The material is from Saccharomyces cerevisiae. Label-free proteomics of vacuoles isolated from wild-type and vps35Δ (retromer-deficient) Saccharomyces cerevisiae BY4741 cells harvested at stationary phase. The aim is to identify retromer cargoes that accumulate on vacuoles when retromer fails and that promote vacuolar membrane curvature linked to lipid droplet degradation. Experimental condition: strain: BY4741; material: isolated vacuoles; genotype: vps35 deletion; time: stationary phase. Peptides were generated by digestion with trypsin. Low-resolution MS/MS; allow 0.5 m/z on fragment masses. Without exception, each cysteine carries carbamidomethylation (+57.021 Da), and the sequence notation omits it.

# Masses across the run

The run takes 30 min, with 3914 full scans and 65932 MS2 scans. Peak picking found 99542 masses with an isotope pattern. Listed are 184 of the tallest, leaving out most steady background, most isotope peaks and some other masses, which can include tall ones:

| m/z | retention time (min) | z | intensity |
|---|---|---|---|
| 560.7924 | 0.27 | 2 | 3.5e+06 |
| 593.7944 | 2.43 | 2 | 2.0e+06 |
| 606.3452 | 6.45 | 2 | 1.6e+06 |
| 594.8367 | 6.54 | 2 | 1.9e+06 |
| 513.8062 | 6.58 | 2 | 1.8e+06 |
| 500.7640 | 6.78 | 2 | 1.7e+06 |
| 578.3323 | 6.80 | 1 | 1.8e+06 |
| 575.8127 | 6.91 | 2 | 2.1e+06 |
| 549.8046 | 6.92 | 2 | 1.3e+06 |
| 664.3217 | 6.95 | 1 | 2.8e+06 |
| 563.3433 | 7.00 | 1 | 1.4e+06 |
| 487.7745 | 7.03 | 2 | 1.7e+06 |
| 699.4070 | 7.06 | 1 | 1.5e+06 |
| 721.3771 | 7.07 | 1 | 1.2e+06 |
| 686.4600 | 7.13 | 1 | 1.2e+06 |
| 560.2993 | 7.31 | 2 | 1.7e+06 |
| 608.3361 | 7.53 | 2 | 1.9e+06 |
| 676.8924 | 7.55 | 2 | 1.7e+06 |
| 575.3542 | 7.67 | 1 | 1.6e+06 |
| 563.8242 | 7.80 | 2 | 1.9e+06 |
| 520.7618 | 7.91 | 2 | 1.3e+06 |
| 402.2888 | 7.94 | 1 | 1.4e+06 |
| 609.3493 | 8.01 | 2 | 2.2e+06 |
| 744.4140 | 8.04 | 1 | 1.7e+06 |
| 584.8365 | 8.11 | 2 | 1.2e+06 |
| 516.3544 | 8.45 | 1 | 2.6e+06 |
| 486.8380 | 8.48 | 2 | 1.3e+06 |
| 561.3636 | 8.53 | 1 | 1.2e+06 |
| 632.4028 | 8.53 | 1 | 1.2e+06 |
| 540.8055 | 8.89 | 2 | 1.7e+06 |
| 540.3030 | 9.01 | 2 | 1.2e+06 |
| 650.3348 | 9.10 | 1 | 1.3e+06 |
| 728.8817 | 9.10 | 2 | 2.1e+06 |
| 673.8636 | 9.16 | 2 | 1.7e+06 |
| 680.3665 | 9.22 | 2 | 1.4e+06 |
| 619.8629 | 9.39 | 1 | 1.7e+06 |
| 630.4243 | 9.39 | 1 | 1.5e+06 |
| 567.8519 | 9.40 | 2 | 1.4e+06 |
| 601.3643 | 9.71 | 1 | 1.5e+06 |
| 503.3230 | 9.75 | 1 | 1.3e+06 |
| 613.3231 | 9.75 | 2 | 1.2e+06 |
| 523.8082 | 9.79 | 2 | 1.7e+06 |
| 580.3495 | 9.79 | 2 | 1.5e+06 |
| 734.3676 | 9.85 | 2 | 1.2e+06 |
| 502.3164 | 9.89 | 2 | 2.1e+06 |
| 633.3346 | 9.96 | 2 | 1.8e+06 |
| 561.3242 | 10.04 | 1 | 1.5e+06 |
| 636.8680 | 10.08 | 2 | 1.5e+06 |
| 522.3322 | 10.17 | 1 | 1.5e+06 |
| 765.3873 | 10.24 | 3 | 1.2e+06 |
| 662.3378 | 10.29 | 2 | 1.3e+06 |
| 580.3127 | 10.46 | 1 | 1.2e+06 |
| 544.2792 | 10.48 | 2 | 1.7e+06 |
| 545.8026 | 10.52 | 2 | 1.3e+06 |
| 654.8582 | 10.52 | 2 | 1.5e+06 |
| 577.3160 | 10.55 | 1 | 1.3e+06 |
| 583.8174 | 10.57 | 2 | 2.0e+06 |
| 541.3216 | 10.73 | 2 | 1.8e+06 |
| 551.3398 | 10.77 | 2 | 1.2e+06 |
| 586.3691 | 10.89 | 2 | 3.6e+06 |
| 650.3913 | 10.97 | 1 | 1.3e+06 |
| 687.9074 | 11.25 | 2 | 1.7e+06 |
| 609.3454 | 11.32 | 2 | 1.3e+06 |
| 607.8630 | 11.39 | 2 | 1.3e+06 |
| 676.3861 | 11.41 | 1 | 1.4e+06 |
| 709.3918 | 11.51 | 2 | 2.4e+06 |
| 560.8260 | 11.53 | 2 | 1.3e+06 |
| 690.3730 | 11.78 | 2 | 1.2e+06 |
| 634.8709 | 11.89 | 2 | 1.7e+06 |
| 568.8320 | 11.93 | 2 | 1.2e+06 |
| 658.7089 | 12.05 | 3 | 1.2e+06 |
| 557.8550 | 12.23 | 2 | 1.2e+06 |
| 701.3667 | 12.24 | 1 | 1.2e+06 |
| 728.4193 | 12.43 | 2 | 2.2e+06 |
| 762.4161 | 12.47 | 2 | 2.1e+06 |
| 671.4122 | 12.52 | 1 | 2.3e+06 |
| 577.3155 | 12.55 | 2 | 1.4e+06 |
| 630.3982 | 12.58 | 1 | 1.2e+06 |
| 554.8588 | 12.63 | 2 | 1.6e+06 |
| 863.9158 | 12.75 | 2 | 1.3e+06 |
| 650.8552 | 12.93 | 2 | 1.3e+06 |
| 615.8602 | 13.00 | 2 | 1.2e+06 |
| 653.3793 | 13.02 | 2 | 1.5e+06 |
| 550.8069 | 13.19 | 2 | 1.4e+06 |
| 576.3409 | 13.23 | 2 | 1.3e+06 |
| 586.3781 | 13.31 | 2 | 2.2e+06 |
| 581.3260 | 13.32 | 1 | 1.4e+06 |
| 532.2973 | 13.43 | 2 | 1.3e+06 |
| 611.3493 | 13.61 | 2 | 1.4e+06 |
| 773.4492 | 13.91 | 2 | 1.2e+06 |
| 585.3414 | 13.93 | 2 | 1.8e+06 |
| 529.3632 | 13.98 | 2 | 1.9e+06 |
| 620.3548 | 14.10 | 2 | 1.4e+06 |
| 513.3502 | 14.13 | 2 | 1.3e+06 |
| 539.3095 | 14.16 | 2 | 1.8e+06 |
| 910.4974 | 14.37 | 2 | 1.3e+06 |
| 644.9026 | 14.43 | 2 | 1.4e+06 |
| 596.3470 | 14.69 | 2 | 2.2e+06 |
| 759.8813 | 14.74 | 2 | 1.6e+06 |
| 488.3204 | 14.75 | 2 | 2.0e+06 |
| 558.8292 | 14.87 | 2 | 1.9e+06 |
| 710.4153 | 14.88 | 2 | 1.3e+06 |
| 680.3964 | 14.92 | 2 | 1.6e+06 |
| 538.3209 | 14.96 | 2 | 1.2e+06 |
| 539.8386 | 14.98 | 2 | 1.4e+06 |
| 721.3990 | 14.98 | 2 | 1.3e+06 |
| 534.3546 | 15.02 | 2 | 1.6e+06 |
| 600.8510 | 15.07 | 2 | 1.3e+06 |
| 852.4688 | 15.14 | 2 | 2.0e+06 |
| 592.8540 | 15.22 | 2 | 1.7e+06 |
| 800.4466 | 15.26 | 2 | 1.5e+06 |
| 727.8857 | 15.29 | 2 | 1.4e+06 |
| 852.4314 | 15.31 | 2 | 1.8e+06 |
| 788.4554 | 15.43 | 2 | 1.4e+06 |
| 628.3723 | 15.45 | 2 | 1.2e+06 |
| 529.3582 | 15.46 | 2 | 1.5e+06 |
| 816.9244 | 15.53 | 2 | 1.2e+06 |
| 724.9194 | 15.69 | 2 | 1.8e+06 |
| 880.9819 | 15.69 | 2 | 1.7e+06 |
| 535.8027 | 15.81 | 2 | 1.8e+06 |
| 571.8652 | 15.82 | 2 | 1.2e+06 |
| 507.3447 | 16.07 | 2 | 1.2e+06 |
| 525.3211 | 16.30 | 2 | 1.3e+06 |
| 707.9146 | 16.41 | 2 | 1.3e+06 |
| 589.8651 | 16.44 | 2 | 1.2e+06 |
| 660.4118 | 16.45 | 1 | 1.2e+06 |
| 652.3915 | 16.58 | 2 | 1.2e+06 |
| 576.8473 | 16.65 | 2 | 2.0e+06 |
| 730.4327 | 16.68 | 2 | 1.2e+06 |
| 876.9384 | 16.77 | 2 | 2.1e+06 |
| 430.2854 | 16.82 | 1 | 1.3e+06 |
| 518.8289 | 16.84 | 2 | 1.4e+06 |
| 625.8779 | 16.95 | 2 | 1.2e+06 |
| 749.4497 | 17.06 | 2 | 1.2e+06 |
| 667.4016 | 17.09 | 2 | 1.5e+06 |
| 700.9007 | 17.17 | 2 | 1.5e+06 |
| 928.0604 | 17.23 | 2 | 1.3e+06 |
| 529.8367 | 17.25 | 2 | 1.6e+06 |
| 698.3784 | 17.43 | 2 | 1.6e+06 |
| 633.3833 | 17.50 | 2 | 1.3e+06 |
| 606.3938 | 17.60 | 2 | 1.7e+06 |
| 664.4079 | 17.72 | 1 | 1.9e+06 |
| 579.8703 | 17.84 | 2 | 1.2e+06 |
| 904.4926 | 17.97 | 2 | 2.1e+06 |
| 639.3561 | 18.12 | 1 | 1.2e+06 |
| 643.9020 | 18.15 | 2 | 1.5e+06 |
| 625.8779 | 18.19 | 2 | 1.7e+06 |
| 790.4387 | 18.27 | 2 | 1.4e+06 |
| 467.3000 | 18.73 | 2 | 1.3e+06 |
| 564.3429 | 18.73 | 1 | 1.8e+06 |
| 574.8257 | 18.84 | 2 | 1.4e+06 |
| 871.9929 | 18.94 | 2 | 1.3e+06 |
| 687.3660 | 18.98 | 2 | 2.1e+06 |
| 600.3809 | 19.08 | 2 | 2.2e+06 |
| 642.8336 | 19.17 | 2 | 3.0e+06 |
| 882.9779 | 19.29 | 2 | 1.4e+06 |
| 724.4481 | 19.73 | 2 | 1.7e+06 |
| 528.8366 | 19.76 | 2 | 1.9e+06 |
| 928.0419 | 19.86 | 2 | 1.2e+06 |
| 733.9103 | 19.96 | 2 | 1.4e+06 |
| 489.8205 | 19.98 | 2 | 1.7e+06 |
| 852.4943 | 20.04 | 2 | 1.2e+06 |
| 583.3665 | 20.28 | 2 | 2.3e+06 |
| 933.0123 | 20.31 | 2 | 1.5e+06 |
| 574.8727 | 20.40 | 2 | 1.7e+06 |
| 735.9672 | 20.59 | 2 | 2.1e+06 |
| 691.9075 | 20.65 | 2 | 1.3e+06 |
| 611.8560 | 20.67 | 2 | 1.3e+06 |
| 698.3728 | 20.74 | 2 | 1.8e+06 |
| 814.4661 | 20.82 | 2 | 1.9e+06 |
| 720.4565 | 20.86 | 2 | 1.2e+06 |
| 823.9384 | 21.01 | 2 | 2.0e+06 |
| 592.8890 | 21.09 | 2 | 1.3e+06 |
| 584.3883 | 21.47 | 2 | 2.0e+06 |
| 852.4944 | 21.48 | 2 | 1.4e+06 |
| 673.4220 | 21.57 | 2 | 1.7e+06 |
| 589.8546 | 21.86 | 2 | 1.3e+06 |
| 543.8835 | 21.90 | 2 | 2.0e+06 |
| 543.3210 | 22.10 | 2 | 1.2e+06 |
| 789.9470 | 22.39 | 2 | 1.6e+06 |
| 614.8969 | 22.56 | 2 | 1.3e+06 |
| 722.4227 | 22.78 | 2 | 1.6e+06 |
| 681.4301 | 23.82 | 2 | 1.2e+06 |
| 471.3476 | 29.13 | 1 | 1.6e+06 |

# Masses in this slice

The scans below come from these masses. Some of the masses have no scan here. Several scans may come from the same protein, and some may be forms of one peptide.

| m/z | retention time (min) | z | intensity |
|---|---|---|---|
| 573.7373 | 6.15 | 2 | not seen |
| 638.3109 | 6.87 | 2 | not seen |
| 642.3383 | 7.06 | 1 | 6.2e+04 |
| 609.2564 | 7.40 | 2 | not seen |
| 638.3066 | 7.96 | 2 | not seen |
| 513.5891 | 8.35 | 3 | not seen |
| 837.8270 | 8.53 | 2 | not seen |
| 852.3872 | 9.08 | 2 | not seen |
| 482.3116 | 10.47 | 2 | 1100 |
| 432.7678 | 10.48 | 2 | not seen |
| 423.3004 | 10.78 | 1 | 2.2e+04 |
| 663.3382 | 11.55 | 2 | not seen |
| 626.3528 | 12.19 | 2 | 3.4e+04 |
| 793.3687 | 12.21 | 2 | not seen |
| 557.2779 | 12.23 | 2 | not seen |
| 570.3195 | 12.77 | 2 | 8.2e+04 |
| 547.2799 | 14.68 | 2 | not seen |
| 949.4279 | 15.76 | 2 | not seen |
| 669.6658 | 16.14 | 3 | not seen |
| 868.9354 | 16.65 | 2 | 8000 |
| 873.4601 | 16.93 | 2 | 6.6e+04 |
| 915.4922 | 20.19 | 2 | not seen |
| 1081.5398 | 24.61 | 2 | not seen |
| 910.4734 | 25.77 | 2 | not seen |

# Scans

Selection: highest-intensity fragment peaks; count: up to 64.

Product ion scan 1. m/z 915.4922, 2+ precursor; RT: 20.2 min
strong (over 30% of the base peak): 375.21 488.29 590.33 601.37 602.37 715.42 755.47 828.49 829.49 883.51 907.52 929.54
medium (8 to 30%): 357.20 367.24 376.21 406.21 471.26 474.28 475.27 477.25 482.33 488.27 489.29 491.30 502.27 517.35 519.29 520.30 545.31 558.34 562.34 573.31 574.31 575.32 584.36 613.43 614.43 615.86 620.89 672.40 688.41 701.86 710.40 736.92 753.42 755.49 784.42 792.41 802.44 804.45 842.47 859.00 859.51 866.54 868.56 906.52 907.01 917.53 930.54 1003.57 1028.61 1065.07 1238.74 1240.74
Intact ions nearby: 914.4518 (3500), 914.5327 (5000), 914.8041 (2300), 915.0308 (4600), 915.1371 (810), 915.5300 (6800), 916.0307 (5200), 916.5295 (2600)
Call: NPYIINSVTPVDALASR
Conf.: high
Protein: Endoplasmic reticulum transmembrane protein 2 (YET2, Q04210)
Fragment ions: 357.20 b3-18, 375.21 b3, 376.21 b3 iso1, 471.26 b4-17, 488.29 b4, 489.29 b4 iso1, 517.35 y5, 558.34 y11^2+, 573.31 a5, 584.36 b5-17, 601.37 b5, 715.42 b6, 784.42 b7-18, 802.44 b7, 828.49 y8, 829.49 y8 iso1, 883.51 b8-18, 906.52 precursor-18^2+, 929.54 y9, 930.54 y9 iso1, 1028.61 y10

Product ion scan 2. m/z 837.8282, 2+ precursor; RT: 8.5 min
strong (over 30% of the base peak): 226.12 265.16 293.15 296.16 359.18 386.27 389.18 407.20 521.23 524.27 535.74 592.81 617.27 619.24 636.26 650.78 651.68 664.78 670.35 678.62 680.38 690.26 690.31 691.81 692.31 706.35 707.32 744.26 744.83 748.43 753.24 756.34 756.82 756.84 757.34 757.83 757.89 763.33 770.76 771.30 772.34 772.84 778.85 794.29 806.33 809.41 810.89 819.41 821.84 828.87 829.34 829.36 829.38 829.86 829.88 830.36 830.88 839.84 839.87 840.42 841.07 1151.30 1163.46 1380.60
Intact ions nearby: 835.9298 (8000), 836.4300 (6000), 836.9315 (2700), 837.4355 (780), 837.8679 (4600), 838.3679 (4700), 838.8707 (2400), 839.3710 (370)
Call: YENNDDDERVEYN
Conf.: high
Protein: Condensin complex subunit 2 (BRN1, P38170)
Fragment ions: 265.16 a2, 293.15 b2, 296.16 y2, 389.18 b3-18, 407.20 b3, 521.23 b4, 524.27 y4, 619.24 b5-17, 636.26 b5, 680.38 y5, 691.81 y11^2+, 756.34 y12^2+, 809.41 y6, 828.87 precursor-18^2+, 1151.30 b9

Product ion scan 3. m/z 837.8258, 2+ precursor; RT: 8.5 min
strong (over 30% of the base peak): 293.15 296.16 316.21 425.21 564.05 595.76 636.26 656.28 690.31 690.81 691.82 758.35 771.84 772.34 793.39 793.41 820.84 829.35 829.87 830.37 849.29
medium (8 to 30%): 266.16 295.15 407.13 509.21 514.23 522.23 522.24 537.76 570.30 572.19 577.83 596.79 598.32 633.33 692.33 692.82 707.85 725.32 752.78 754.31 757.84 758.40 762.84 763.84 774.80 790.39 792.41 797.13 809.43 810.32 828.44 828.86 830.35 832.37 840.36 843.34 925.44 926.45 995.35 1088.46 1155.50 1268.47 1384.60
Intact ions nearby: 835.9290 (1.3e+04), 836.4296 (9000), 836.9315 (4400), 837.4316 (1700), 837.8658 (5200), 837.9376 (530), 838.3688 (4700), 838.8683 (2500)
The same precursor as scan 2 and at about the same time. Recurring here: scan 2's b2, b3, b5, y2, y6 and y11^2+.
Call: YENNDDDERVEYN
Conf.: high
Protein: Condensin complex subunit 2 (BRN1, P38170)
Fragment ions: 293.15 b2, 296.16 y2, 407.13 b3, 425.21 y3, 577.83 y9^2+, 636.26 b5, 690.31 b11^2+, 691.82 y11^2+, 771.84 b12^2+, 792.41 y6-17, 809.43 y6, 828.86 precursor-18^2+, 995.35 b8, 1268.47 y10

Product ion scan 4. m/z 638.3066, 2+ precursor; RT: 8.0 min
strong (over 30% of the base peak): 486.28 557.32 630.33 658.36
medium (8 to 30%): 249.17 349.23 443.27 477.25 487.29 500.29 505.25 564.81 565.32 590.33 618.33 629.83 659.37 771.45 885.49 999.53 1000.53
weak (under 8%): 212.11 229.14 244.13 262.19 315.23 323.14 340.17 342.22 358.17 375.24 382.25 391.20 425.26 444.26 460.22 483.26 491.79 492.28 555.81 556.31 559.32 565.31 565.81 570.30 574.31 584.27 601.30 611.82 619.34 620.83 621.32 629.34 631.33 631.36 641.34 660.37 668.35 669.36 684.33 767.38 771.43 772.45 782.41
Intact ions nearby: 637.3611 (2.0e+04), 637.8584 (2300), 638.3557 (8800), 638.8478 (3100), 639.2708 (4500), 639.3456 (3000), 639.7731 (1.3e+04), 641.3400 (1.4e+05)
Call: FENNITAHSSR
Conf.: high
Protein: Putative metabolite transport protein YDL199C (YDL199C, Q12407)
Fragment ions: 244.13 y2-18, 249.17 a2, 262.19 y2, 349.23 y3, 391.20 b3, 443.27 y8^2+, 477.25 a4, 486.28 y4, 500.29 y9^2+, 505.25 b4, 557.32 y5, 564.81 y10^2+, 590.33 a5, 601.30 b5-17, 618.33 b5, 619.34 b5 iso1, 629.34 precursor-18^2+, 641.34 y6-17, 658.36 y6, 659.37 y6 iso1, 771.45 y7, 885.49 y8, 999.53 y9

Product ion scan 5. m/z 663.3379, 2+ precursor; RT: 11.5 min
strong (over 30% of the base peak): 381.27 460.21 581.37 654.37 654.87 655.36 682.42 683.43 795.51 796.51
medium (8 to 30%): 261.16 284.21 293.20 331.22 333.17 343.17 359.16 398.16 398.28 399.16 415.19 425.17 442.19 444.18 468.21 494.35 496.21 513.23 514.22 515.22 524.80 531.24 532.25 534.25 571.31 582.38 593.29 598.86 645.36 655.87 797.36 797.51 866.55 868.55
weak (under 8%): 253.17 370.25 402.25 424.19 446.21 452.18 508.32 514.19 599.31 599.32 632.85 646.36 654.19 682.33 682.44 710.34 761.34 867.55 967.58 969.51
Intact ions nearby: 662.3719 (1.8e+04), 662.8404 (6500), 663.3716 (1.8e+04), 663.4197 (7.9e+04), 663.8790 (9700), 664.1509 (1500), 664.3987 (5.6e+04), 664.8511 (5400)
Call: QDDTALTSLPHK
Conf.: high
Protein: Putative metabolite transport protein YDL199C (YDL199C, Q12407)
Fragment ions: 284.21 y2, 331.22 a3, 359.16 b3, 381.27 y3, 398.28 y7^2+, 442.19 b4-18, 460.21 b4, 494.35 y4, 513.23 b5-18, 514.22 b5-17, 531.24 b5, 532.25 b5 iso1, 581.37 y5, 582.38 y5 iso1, 599.32 y11^2+, 654.37 precursor-18^2+, 682.42 y6, 795.51 y7, 866.55 y8, 867.55 y8 iso1, 967.58 y9

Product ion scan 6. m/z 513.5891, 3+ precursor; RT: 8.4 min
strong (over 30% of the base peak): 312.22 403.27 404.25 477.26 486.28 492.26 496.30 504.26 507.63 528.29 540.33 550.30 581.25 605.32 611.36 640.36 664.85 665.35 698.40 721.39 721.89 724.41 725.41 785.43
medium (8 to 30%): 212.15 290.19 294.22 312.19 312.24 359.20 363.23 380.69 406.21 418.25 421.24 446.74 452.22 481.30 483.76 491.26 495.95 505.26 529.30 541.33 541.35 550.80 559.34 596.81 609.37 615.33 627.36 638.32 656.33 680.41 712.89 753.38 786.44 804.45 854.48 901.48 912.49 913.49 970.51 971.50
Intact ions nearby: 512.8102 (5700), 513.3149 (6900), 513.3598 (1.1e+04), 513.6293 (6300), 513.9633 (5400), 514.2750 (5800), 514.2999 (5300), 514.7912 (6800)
Call: PLTQEANSSAHIDR
Conf.: high
Protein: Putative metabolite transport protein YDL199C (YDL199C, Q12407)
Fragment ions: 290.19 y2, 294.22 b3-18, 312.22 b3, 403.27 y3, 421.24 b8^2+, 491.26 b10-18^2+, 507.63 precursor-18^3+, 540.33 y4, 541.33 y4 iso1, 550.30 y10^2+, 611.36 y5, 640.36 b6, 664.85 y12^2+, 680.41 y6-18, 698.40 y6, 721.39 y13^2+, 785.43 y7, 970.51 y9

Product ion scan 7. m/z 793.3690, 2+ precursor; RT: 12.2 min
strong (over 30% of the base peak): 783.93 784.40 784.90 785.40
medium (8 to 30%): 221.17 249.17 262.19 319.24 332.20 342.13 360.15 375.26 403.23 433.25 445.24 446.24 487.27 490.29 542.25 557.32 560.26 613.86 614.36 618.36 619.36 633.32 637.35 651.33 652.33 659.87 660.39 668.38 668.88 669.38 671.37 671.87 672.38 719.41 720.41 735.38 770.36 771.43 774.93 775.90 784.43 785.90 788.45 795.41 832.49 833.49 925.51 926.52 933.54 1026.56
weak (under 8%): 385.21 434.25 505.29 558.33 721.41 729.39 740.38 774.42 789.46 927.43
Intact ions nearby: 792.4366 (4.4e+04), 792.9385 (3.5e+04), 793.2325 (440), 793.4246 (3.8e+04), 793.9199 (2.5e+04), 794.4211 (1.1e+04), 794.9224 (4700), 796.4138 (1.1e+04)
Call: EDDLSTHQGLDLDK
Conf.: high
Protein: Rab GDP-dissociation inhibitor (GDI1, P39958)
Fragment ions: 262.19 y2, 332.20 a3, 342.13 b3-18, 360.15 b3, 375.26 y3, 445.24 a4, 490.29 y4, 542.25 b5-18, 557.32 y10^2+, 560.26 b5, 613.86 y11^2+, 633.32 a6, 660.39 y6, 671.37 y12^2+, 770.36 a7 or y7-18, 771.43 y7-17, 784.40 precursor-18^2+, 788.45 y7, 789.46 y7 iso1, 925.51 y8, 1026.56 y9

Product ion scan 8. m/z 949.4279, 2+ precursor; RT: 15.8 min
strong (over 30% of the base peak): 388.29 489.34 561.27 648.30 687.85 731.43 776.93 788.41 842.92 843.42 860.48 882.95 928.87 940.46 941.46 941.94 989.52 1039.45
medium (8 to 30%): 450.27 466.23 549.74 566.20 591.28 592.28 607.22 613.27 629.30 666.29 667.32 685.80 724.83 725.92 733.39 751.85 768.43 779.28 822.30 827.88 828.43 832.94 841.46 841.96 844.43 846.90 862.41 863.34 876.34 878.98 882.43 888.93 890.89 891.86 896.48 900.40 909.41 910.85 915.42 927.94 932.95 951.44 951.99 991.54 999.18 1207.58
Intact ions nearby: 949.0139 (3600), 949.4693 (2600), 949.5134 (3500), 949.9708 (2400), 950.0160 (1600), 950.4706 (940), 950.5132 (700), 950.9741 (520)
Call: NVFDDGNFEENQTQLK
Conf.: high
Protein: Putative metabolite transport protein YDL199C (YDL199C, Q12407)
Fragment ions: 388.29 y3, 489.34 y4, 591.28 b5, 648.30 b6, 731.43 y6, 842.92 y14^2+, 860.48 y7, 909.41 b8, 940.46 precursor-18^2+, 989.52 y8

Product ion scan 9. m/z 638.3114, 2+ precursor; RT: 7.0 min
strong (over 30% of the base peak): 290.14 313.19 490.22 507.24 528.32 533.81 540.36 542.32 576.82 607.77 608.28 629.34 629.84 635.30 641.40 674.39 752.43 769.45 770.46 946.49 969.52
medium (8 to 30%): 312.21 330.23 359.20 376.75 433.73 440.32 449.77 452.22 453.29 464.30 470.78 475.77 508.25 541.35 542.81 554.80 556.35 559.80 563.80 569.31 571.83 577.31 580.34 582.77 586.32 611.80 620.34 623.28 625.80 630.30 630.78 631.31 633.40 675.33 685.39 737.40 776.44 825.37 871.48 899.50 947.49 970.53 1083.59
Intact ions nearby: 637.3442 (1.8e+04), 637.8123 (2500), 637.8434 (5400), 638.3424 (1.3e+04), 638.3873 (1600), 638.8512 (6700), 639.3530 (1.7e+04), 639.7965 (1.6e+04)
Call: SNKPLTQEANSS
Conf.: high
Protein: Putative metabolite transport protein YDL199C (YDL199C, Q12407)
Fragment ions: 312.21 b3-18, 313.19 b3-17, 330.23 b3, 507.24 y5, 540.36 b5, 541.35 b5 iso1, 542.32 b10^2+, 629.34 precursor-18^2+, 635.30 y6, 641.40 b6, 752.43 b7-17, 769.45 b7, 946.49 y9, 947.49 y9 iso1, 969.52 b9, 970.53 b9 iso1, 1083.59 b10

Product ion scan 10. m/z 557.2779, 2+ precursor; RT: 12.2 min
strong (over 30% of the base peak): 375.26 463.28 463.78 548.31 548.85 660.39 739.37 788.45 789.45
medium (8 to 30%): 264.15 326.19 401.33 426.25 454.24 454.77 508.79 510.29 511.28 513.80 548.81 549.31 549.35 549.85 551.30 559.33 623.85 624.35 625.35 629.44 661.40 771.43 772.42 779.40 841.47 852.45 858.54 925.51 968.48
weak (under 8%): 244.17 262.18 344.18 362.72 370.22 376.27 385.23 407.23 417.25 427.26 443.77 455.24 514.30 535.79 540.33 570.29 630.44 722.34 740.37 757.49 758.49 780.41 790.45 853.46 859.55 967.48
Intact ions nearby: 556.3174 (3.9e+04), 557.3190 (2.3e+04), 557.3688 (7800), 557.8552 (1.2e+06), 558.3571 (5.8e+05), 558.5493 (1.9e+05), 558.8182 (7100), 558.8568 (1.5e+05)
Against scan 7, the neutral mass is about 472.18 Da lighter. The peaks in common include that scan's y2, y3, y6, y7 and y8.
Call: STHQGLDLDK
Conf.: high
Protein: Rab GDP-dissociation inhibitor (GDI1, P39958)
Fragment ions: 244.17 y2-18, 262.18 y2, 326.19 b3, 375.26 y3, 376.27 y3 iso1, 426.25 a4, 454.24 b4, 463.28 y8^2+, 511.28 b5, 513.80 y9^2+, 548.31 precursor-18^2+, 624.35 b6, 625.35 b6 iso1, 660.39 y6, 661.40 y6 iso1, 722.34 b7-17, 739.37 b7, 740.37 b7 iso1, 771.43 y7-17, 788.45 y7, 789.45 y7 iso1, 852.45 b8, 925.51 y8, 967.48 b9

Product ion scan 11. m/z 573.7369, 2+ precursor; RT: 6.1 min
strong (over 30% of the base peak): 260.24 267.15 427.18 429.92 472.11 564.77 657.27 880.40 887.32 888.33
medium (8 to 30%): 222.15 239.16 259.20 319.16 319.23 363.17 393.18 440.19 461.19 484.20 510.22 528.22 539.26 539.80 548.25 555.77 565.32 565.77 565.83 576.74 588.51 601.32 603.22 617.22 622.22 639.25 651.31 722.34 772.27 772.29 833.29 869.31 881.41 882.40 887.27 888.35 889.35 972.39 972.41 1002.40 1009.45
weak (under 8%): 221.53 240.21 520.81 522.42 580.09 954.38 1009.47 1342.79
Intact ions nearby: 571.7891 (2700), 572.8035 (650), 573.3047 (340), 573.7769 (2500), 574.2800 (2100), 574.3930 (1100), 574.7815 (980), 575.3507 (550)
Call: HECTEDDLK
Conf.: high
Protein: Single-stranded nucleic acid-binding protein (SBP1, P10080)
Fragment ions: 239.16 a2, 260.24 y2, 267.15 b2, 427.18 b3, 510.22 b4-18, 528.22 b4, 564.77 precursor-18^2+, 601.32 y5-18, 639.25 b5-18, 657.27 b5, 772.29 b6, 869.31 b7-18, 880.40 y7, 881.41 y7 iso1, 887.32 b7, 972.39 a8, 1009.45 y8

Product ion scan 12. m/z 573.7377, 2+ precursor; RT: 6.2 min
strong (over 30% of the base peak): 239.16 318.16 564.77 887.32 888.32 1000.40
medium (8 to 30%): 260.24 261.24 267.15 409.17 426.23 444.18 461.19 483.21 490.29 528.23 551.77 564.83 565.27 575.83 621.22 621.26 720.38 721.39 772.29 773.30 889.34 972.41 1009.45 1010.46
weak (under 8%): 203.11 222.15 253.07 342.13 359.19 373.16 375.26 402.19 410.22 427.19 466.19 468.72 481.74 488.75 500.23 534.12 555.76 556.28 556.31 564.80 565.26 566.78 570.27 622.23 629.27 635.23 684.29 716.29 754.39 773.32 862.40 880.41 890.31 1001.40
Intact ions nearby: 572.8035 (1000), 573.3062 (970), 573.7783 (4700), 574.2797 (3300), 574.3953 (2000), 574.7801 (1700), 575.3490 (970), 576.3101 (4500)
Same precursor as scan 11 and at about the same time. Shared peaks include scan 11's b2, b3, b4, b6, b7, y2, y7 and y8.
Call: HECTEDDLK
Conf.: high
Protein: Single-stranded nucleic acid-binding protein (SBP1, P10080)
Fragment ions: 239.16 a2, 260.24 y2, 267.15 b2, 375.26 y3, 409.17 b3-18, 427.19 b3, 444.18 b7^2+, 490.29 y4, 500.23 a4, 528.23 b4, 564.77 precursor-18^2+, 629.27 a5, 720.38 y6, 754.39 b6-18, 772.29 b6, 862.40 y7-18, 880.41 y7, 887.32 b7, 888.32 b7 iso1, 972.41 a8, 1000.40 b8, 1001.40 b8 iso1, 1009.45 y8, 1010.46 y8 iso1

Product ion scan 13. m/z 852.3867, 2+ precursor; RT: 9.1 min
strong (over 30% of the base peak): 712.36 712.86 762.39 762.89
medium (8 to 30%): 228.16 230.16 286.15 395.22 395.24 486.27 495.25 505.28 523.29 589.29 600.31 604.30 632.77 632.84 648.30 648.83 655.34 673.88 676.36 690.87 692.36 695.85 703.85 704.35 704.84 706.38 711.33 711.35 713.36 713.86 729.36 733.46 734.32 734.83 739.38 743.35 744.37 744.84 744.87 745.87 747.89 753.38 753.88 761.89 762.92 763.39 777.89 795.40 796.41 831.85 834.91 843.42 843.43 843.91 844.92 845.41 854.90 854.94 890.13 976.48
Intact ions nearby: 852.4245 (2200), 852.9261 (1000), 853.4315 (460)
Call: NGNLSNQTHGSAQNVY
Conf.: high
Protein: Putative metabolite transport protein YDL199C (YDL199C, Q12407)
Fragment ions: 286.15 b3, 395.24 y3, 486.27 b5, 505.28 y4-18, 523.29 y4, 600.31 b6, 711.35 b7-17, 712.36 b14^2+, 843.42 precursor-18^2+, 976.48 y9

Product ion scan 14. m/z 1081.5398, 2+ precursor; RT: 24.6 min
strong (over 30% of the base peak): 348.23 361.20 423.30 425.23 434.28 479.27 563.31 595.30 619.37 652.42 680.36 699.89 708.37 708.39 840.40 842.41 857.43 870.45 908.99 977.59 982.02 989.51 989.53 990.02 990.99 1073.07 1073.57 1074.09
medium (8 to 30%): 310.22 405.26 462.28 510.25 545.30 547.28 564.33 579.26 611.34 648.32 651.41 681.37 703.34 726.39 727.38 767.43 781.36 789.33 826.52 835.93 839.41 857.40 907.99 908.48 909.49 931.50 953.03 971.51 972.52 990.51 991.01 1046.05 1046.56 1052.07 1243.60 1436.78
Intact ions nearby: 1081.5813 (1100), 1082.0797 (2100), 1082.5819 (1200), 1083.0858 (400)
Call: AIYGGTYMLDTPIDEVLYK
Conf.: high
Protein: Rab GDP-dissociation inhibitor (GDI1, P39958)
Fragment ions: 310.22 y2, 348.23 b3, 405.26 b4, 423.30 y3, 462.28 b5, 545.30 b6-18, 563.31 b6, 564.33 b6 iso1, 651.41 y5, 708.37 b7-18, 726.39 b7, 839.41 b8-18, 857.43 b8, 907.99 y16^2+, 989.51 y17^2+, 1046.05 y18^2+, 1436.78 y12

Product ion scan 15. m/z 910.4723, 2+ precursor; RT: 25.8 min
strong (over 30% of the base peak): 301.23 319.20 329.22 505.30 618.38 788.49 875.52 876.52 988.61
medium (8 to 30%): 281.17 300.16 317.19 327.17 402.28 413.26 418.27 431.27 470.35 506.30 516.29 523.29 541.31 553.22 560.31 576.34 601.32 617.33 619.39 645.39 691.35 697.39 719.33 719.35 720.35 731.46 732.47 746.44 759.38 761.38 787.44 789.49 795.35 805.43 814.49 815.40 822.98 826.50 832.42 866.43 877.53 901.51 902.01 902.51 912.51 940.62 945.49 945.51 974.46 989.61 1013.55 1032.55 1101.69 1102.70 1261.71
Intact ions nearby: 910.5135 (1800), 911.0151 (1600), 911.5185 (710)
Call: GTGITECILSGLLSVDGK
Conf.: high
Protein: Rab GDP-dissociation inhibitor (GDI1, P39958)
Fragment ions: 301.23 a4 or y3-18, 319.20 y3, 329.22 b4, 402.28 a5, 418.27 y4, 505.30 y5, 506.30 y5 iso1, 541.31 b6-18, 601.32 y6-17, 618.38 y6, 691.35 a7, 719.33 b7, 731.46 y7, 746.44 y14^2+, 788.49 y8, 789.49 y8 iso1, 814.49 b8-18, 832.42 b8, 875.52 y9, 901.51 precursor-18^2+, 945.49 b9, 988.61 y10, 989.61 y10 iso1, 1032.55 b10, 1101.69 y11, 1261.71 y12

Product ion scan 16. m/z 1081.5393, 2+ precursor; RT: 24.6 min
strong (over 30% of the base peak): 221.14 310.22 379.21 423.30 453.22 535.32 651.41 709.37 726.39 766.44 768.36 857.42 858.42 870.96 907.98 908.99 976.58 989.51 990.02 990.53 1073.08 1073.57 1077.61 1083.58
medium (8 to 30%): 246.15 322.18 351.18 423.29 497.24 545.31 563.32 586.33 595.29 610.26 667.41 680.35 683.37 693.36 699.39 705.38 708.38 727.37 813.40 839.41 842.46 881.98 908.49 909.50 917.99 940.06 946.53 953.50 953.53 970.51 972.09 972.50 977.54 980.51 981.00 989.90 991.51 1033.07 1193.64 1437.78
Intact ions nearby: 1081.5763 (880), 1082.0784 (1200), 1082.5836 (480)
Same precursor as scan 14 and at about the same time. Shared peaks include that scan's b6, b7, b8, y2, y3, y5, y16^2+ and y17^2+.
Call: AIYGGTYMLDTPIDEVLYK
Conf.: high
Protein: Rab GDP-dissociation inhibitor (GDI1, P39958)
Fragment ions: 310.22 y2, 423.30 y3, 535.32 a6, 545.31 b6-18, 563.32 b6, 651.41 y5, 708.38 b7-18, 726.39 b7, 727.37 b7 iso1, 766.44 y6, 839.41 b8-18, 857.42 b8, 858.42 b8 iso1, 907.98 y16^2+, 970.51 b9, 976.58 y8, 977.54 y8 iso1, 980.51 y17-18^2+, 989.51 y17^2+, 1077.61 y9

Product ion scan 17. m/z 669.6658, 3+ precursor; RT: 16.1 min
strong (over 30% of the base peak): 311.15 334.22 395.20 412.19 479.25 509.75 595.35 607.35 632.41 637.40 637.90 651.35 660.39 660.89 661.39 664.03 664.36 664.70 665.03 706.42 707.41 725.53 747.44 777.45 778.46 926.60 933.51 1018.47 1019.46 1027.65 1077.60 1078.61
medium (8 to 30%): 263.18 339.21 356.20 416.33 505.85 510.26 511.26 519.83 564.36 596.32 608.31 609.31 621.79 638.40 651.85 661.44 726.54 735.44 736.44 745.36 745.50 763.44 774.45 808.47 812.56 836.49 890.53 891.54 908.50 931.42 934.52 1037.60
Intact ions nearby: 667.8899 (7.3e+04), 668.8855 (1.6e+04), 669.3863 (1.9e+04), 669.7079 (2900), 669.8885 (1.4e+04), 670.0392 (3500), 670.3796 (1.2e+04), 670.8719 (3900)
Call: KSDIYVAIVSDAHN[Deamidated]VCSK
Conf.: medium
Protein: Rab GDP-dissociation inhibitor (GDI1, P39958), if the peptide is right
Fragment ions: 505.85 b14^3+, 509.75 y9^2+, 607.35 b5, 651.35 y12^2+, 664.03 precursor-18^3+, 706.42 b6, 745.36 y6, 777.45 b7, 778.46 b7 iso1, 890.53 b8, 931.42 y8, 1018.47 y9, 1019.46 y9 iso1

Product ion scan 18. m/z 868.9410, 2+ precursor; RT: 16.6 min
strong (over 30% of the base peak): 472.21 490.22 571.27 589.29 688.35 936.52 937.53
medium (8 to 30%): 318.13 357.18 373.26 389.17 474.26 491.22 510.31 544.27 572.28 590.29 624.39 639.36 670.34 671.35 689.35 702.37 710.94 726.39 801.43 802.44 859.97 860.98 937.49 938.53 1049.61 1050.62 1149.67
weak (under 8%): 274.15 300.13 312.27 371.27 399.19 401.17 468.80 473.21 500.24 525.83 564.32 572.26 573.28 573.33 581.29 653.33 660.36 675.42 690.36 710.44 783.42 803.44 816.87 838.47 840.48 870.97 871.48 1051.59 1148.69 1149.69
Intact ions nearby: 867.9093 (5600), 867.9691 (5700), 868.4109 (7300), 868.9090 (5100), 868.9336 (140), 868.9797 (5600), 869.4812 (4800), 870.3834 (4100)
Call: DSDATVVLPLSEHTPR
Conf.: high
Protein: Putative metabolite transport protein YDL199C (YDL199C, Q12407)
Fragment ions: 300.13 b3-18, 318.13 b3, 371.27 b4-18, 373.26 y3, 389.17 b4, 468.80 y8^2+, 472.21 b5-18, 490.22 b5, 491.22 b5 iso1, 510.31 y4, 571.27 b6-18, 589.29 b6, 590.29 b6 iso1, 624.39 y11^2+, 639.36 y5, 660.36 a7, 670.34 b7-18, 688.35 b7, 689.35 b7 iso1, 710.44 y13^2+, 726.39 y6, 783.42 b8-18, 801.43 b8, 859.97 precursor-18^2+, 936.52 y8, 937.49 y8 iso1, 1049.61 y9, 1148.69 y10

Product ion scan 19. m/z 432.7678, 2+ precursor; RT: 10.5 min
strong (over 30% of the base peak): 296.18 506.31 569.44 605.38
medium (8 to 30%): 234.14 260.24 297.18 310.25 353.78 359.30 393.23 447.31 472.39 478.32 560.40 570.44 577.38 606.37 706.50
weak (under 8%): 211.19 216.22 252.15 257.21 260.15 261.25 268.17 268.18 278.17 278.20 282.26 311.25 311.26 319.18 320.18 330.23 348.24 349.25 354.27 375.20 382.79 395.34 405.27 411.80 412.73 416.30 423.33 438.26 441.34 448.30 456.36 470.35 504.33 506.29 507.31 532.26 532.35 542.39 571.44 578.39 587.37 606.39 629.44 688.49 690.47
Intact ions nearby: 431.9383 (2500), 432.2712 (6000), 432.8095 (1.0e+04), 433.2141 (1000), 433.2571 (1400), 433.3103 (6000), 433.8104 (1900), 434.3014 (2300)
Call: TGHPLVLK
Conf.: high
Protein: Rab GDP-dissociation inhibitor (GDI1, P39958)
Fragment ions: 260.24 y2, 268.18 a3, 278.17 b3-18, 296.18 b3, 353.78 y6^2+, 359.30 y3, 375.20 b4-18, 393.23 b4, 472.39 y4, 478.32 a5, 506.31 b5, 507.31 b5 iso1, 569.44 y5, 570.44 y5 iso1, 577.38 a6, 587.37 b6-18, 605.38 b6, 606.37 b6 iso1, 706.50 y6

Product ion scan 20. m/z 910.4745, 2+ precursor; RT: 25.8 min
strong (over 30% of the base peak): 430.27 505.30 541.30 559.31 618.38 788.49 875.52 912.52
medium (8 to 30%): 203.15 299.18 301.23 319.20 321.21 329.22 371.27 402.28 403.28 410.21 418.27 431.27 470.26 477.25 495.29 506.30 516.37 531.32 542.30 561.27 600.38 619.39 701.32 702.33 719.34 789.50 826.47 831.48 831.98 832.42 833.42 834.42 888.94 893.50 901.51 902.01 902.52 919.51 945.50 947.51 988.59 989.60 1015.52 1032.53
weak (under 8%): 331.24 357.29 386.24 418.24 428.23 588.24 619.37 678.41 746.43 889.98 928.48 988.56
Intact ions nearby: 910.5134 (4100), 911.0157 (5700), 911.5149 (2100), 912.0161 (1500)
Same precursor as scan 15 and at about the same time. Recurring here: scan 15's y3, y4, y5, y6, y8, y9, y10 and y14^2+.
Call: GTGITECILSGLLSVDGK
Conf.: high
Protein: Rab GDP-dissociation inhibitor (GDI1, P39958)
Fragment ions: 301.23 a4 or y3-18, 319.20 y3, 329.22 b4, 402.28 a5, 418.27 y4, 430.27 b5, 431.27 b5 iso1, 505.30 y5, 506.30 y5 iso1, 531.32 a6, 541.30 b6-18, 542.30 b6-18 iso1, 559.31 b6, 600.38 y6-18, 618.38 y6, 619.37 y6 iso1, 701.32 b7-18, 702.33 b7-18 iso1, 719.34 b7, 746.43 y14^2+, 788.49 y8, 789.50 y8 iso1, 831.48 y16^2+, 832.42 b8, 875.52 y9, 901.51 precursor-18^2+, 928.48 b9-17, 945.50 b9, 988.59 y10, 1032.53 b10

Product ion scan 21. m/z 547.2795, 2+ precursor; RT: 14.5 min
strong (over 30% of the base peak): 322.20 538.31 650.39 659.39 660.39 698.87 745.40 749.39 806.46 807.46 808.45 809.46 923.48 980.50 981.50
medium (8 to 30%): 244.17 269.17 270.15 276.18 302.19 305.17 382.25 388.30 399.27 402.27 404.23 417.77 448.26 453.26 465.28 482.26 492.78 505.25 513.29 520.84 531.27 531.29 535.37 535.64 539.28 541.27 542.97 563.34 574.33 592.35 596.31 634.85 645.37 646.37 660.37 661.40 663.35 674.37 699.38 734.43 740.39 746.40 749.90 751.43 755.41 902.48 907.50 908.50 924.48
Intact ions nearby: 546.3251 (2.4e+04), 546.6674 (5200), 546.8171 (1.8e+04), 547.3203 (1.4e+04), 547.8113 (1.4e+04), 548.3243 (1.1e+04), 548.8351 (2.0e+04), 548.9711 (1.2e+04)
Call: LGDGTDFQLK
Conf.: high
Protein: Protein MPE1 (MPE1, P35728)
Fragment ions: 388.30 y3, 535.37 y4, 538.31 precursor-18^2+, 541.27 b6-18, 650.39 y5, 734.43 y6-17, 751.43 y6, 808.45 y7, 923.48 y8, 924.48 y8 iso1, 980.50 y9, 981.50 y9 iso1

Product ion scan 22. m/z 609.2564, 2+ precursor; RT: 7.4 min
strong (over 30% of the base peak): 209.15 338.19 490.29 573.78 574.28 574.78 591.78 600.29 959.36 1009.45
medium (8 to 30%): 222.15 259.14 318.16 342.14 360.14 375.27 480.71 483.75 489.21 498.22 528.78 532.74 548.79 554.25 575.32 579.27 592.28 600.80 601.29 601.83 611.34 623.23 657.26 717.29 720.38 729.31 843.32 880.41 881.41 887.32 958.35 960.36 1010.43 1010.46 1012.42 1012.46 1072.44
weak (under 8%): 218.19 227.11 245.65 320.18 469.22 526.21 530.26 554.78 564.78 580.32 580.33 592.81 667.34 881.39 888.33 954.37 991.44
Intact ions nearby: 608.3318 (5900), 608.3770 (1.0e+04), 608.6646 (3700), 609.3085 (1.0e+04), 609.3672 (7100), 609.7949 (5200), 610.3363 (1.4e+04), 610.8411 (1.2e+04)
Compared with scan 12, this peptide measures about 71.04 Da heavier. Recurring here: that scan's y3, y4, y6, y7 and y8. Shifted by that mass: scan 12's b2 to 338.19 (b3 here), b3 to 498.22 (b4 here), b6 to 843.32 (b7 here), b7 to 958.35 (b8 here).
Call: AHECTEDDLK
Conf.: high
Protein: Single-stranded nucleic acid-binding protein (SBP1, P10080)
Fragment ions: 209.15 b2, 320.18 b3-18, 338.19 b3, 375.27 y3, 490.29 y4, 498.22 b4, 564.78 y9-18^2+, 573.78 y9^2+, 600.29 precursor-18^2+, 720.38 y6, 843.32 b7, 880.41 y7, 881.39 y7 iso1, 958.35 b8, 991.44 y8-18, 1009.45 y8, 1010.43 y8 iso1

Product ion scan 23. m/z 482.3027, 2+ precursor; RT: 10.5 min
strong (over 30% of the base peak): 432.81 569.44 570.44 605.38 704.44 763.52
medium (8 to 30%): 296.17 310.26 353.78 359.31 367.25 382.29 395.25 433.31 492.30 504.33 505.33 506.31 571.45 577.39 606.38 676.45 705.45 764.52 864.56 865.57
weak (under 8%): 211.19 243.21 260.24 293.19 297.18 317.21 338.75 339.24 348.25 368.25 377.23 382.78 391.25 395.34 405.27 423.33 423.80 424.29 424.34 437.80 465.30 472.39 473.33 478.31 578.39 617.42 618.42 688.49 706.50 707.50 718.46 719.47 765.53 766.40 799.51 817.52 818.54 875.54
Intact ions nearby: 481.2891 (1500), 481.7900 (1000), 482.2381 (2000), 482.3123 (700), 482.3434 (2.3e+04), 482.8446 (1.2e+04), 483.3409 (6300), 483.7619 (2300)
Compared with scan 19, the neutral mass is about 99.07 Da heavier. The peaks in common include that scan's y2, y3, y4, y5 and y6^2+. Shifted by that mass: scan 19's b3 to 395.25 (b4 here), b4 to 492.30 (b5 here), b5 to 605.38 (b6 here), b6 to 704.44 (b7 here).
Call: VTGHPLVLK
Conf.: high
Protein: Rab GDP-dissociation inhibitor (GDI1, P39958)
Fragment ions: 243.21 y2-17, 260.24 y2, 353.78 y6^2+, 359.31 y3, 367.25 a4, 377.23 b4-18, 382.29 y7^2+, 395.25 b4, 432.81 y8^2+, 472.39 y4, 492.30 b5, 569.44 y5, 570.44 y5 iso1, 577.39 a6, 605.38 b6, 606.38 b6 iso1, 676.45 a7, 688.49 y6-18, 704.44 b7, 705.45 b7 iso1, 763.52 y7, 799.51 b8-18, 817.52 b8, 864.56 y8, 865.57 y8 iso1

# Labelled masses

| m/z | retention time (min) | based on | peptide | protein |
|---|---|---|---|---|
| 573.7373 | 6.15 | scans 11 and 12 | HECTEDDLK | SBP1 |
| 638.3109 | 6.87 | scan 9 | SNKPLTQEANSS | YDL199C |
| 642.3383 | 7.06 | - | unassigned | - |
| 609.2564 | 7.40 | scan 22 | AHECTEDDLK | SBP1 |
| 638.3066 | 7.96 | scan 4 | FENNITAHSSR | YDL199C |
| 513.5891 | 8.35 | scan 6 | PLTQEANSSAHIDR | YDL199C |
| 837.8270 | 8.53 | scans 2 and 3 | YENNDDDERVEYN | BRN1 |
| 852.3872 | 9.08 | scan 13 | NGNLSNQTHGSAQNVY | YDL199C |
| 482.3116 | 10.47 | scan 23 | VTGHPLVLK | GDI1 |
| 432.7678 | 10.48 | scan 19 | TGHPLVLK | GDI1 |
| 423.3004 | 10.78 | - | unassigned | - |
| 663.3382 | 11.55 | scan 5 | QDDTALTSLPHK | YDL199C |
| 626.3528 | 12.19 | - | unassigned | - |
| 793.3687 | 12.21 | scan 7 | EDDLSTHQGLDLDK | GDI1 |
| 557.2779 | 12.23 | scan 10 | STHQGLDLDK | GDI1 |
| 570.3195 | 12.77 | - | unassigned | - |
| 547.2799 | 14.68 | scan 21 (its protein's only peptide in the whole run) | LGDGTDFQLK | MPE1 (rests on one peptide) |
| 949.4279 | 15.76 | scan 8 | NVFDDGNFEENQTQLK | YDL199C |
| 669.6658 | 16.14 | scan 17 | KSDIYVAIVSDAHN[Deamidated]VCSK (uncertain) | GDI1, if the peptide is right |
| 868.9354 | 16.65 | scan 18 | DSDATVVLPLSEHTPR | YDL199C |
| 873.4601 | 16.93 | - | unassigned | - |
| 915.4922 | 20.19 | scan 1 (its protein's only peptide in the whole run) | NPYIINSVTPVDALASR | YET2 (rests on one peptide) |
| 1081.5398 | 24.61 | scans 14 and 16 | AIYGGTYMLDTPIDEVLYK | GDI1 |
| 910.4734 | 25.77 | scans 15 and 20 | GTGITECILSGLLSVDGK | GDI1 |

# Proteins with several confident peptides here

- Scans 4, 5, 6, 8, 9, 13 and 18: 7 peptides of Putative metabolite transport protein YDL199C (YDL199C, Q12407). These scans cover residues 10-26, 38-49, 56-66, 73-88, 325-340 and 623-638 of its 687 residues.
- Scans 7, 10, 14, 15, 16, 19, 20 and 23: 6 peptides of Rab GDP-dissociation inhibitor (GDI1, P39958). These scans cover residues 16-33, 160-173, 251-269 and 435-443 of its 451 residues. Scan 17 may belong here too.
- Scans 11, 12 and 22: 2 peptides of Single-stranded nucleic acid-binding protein (SBP1, P10080). These scans cover residues 45-54 of its 294 residues.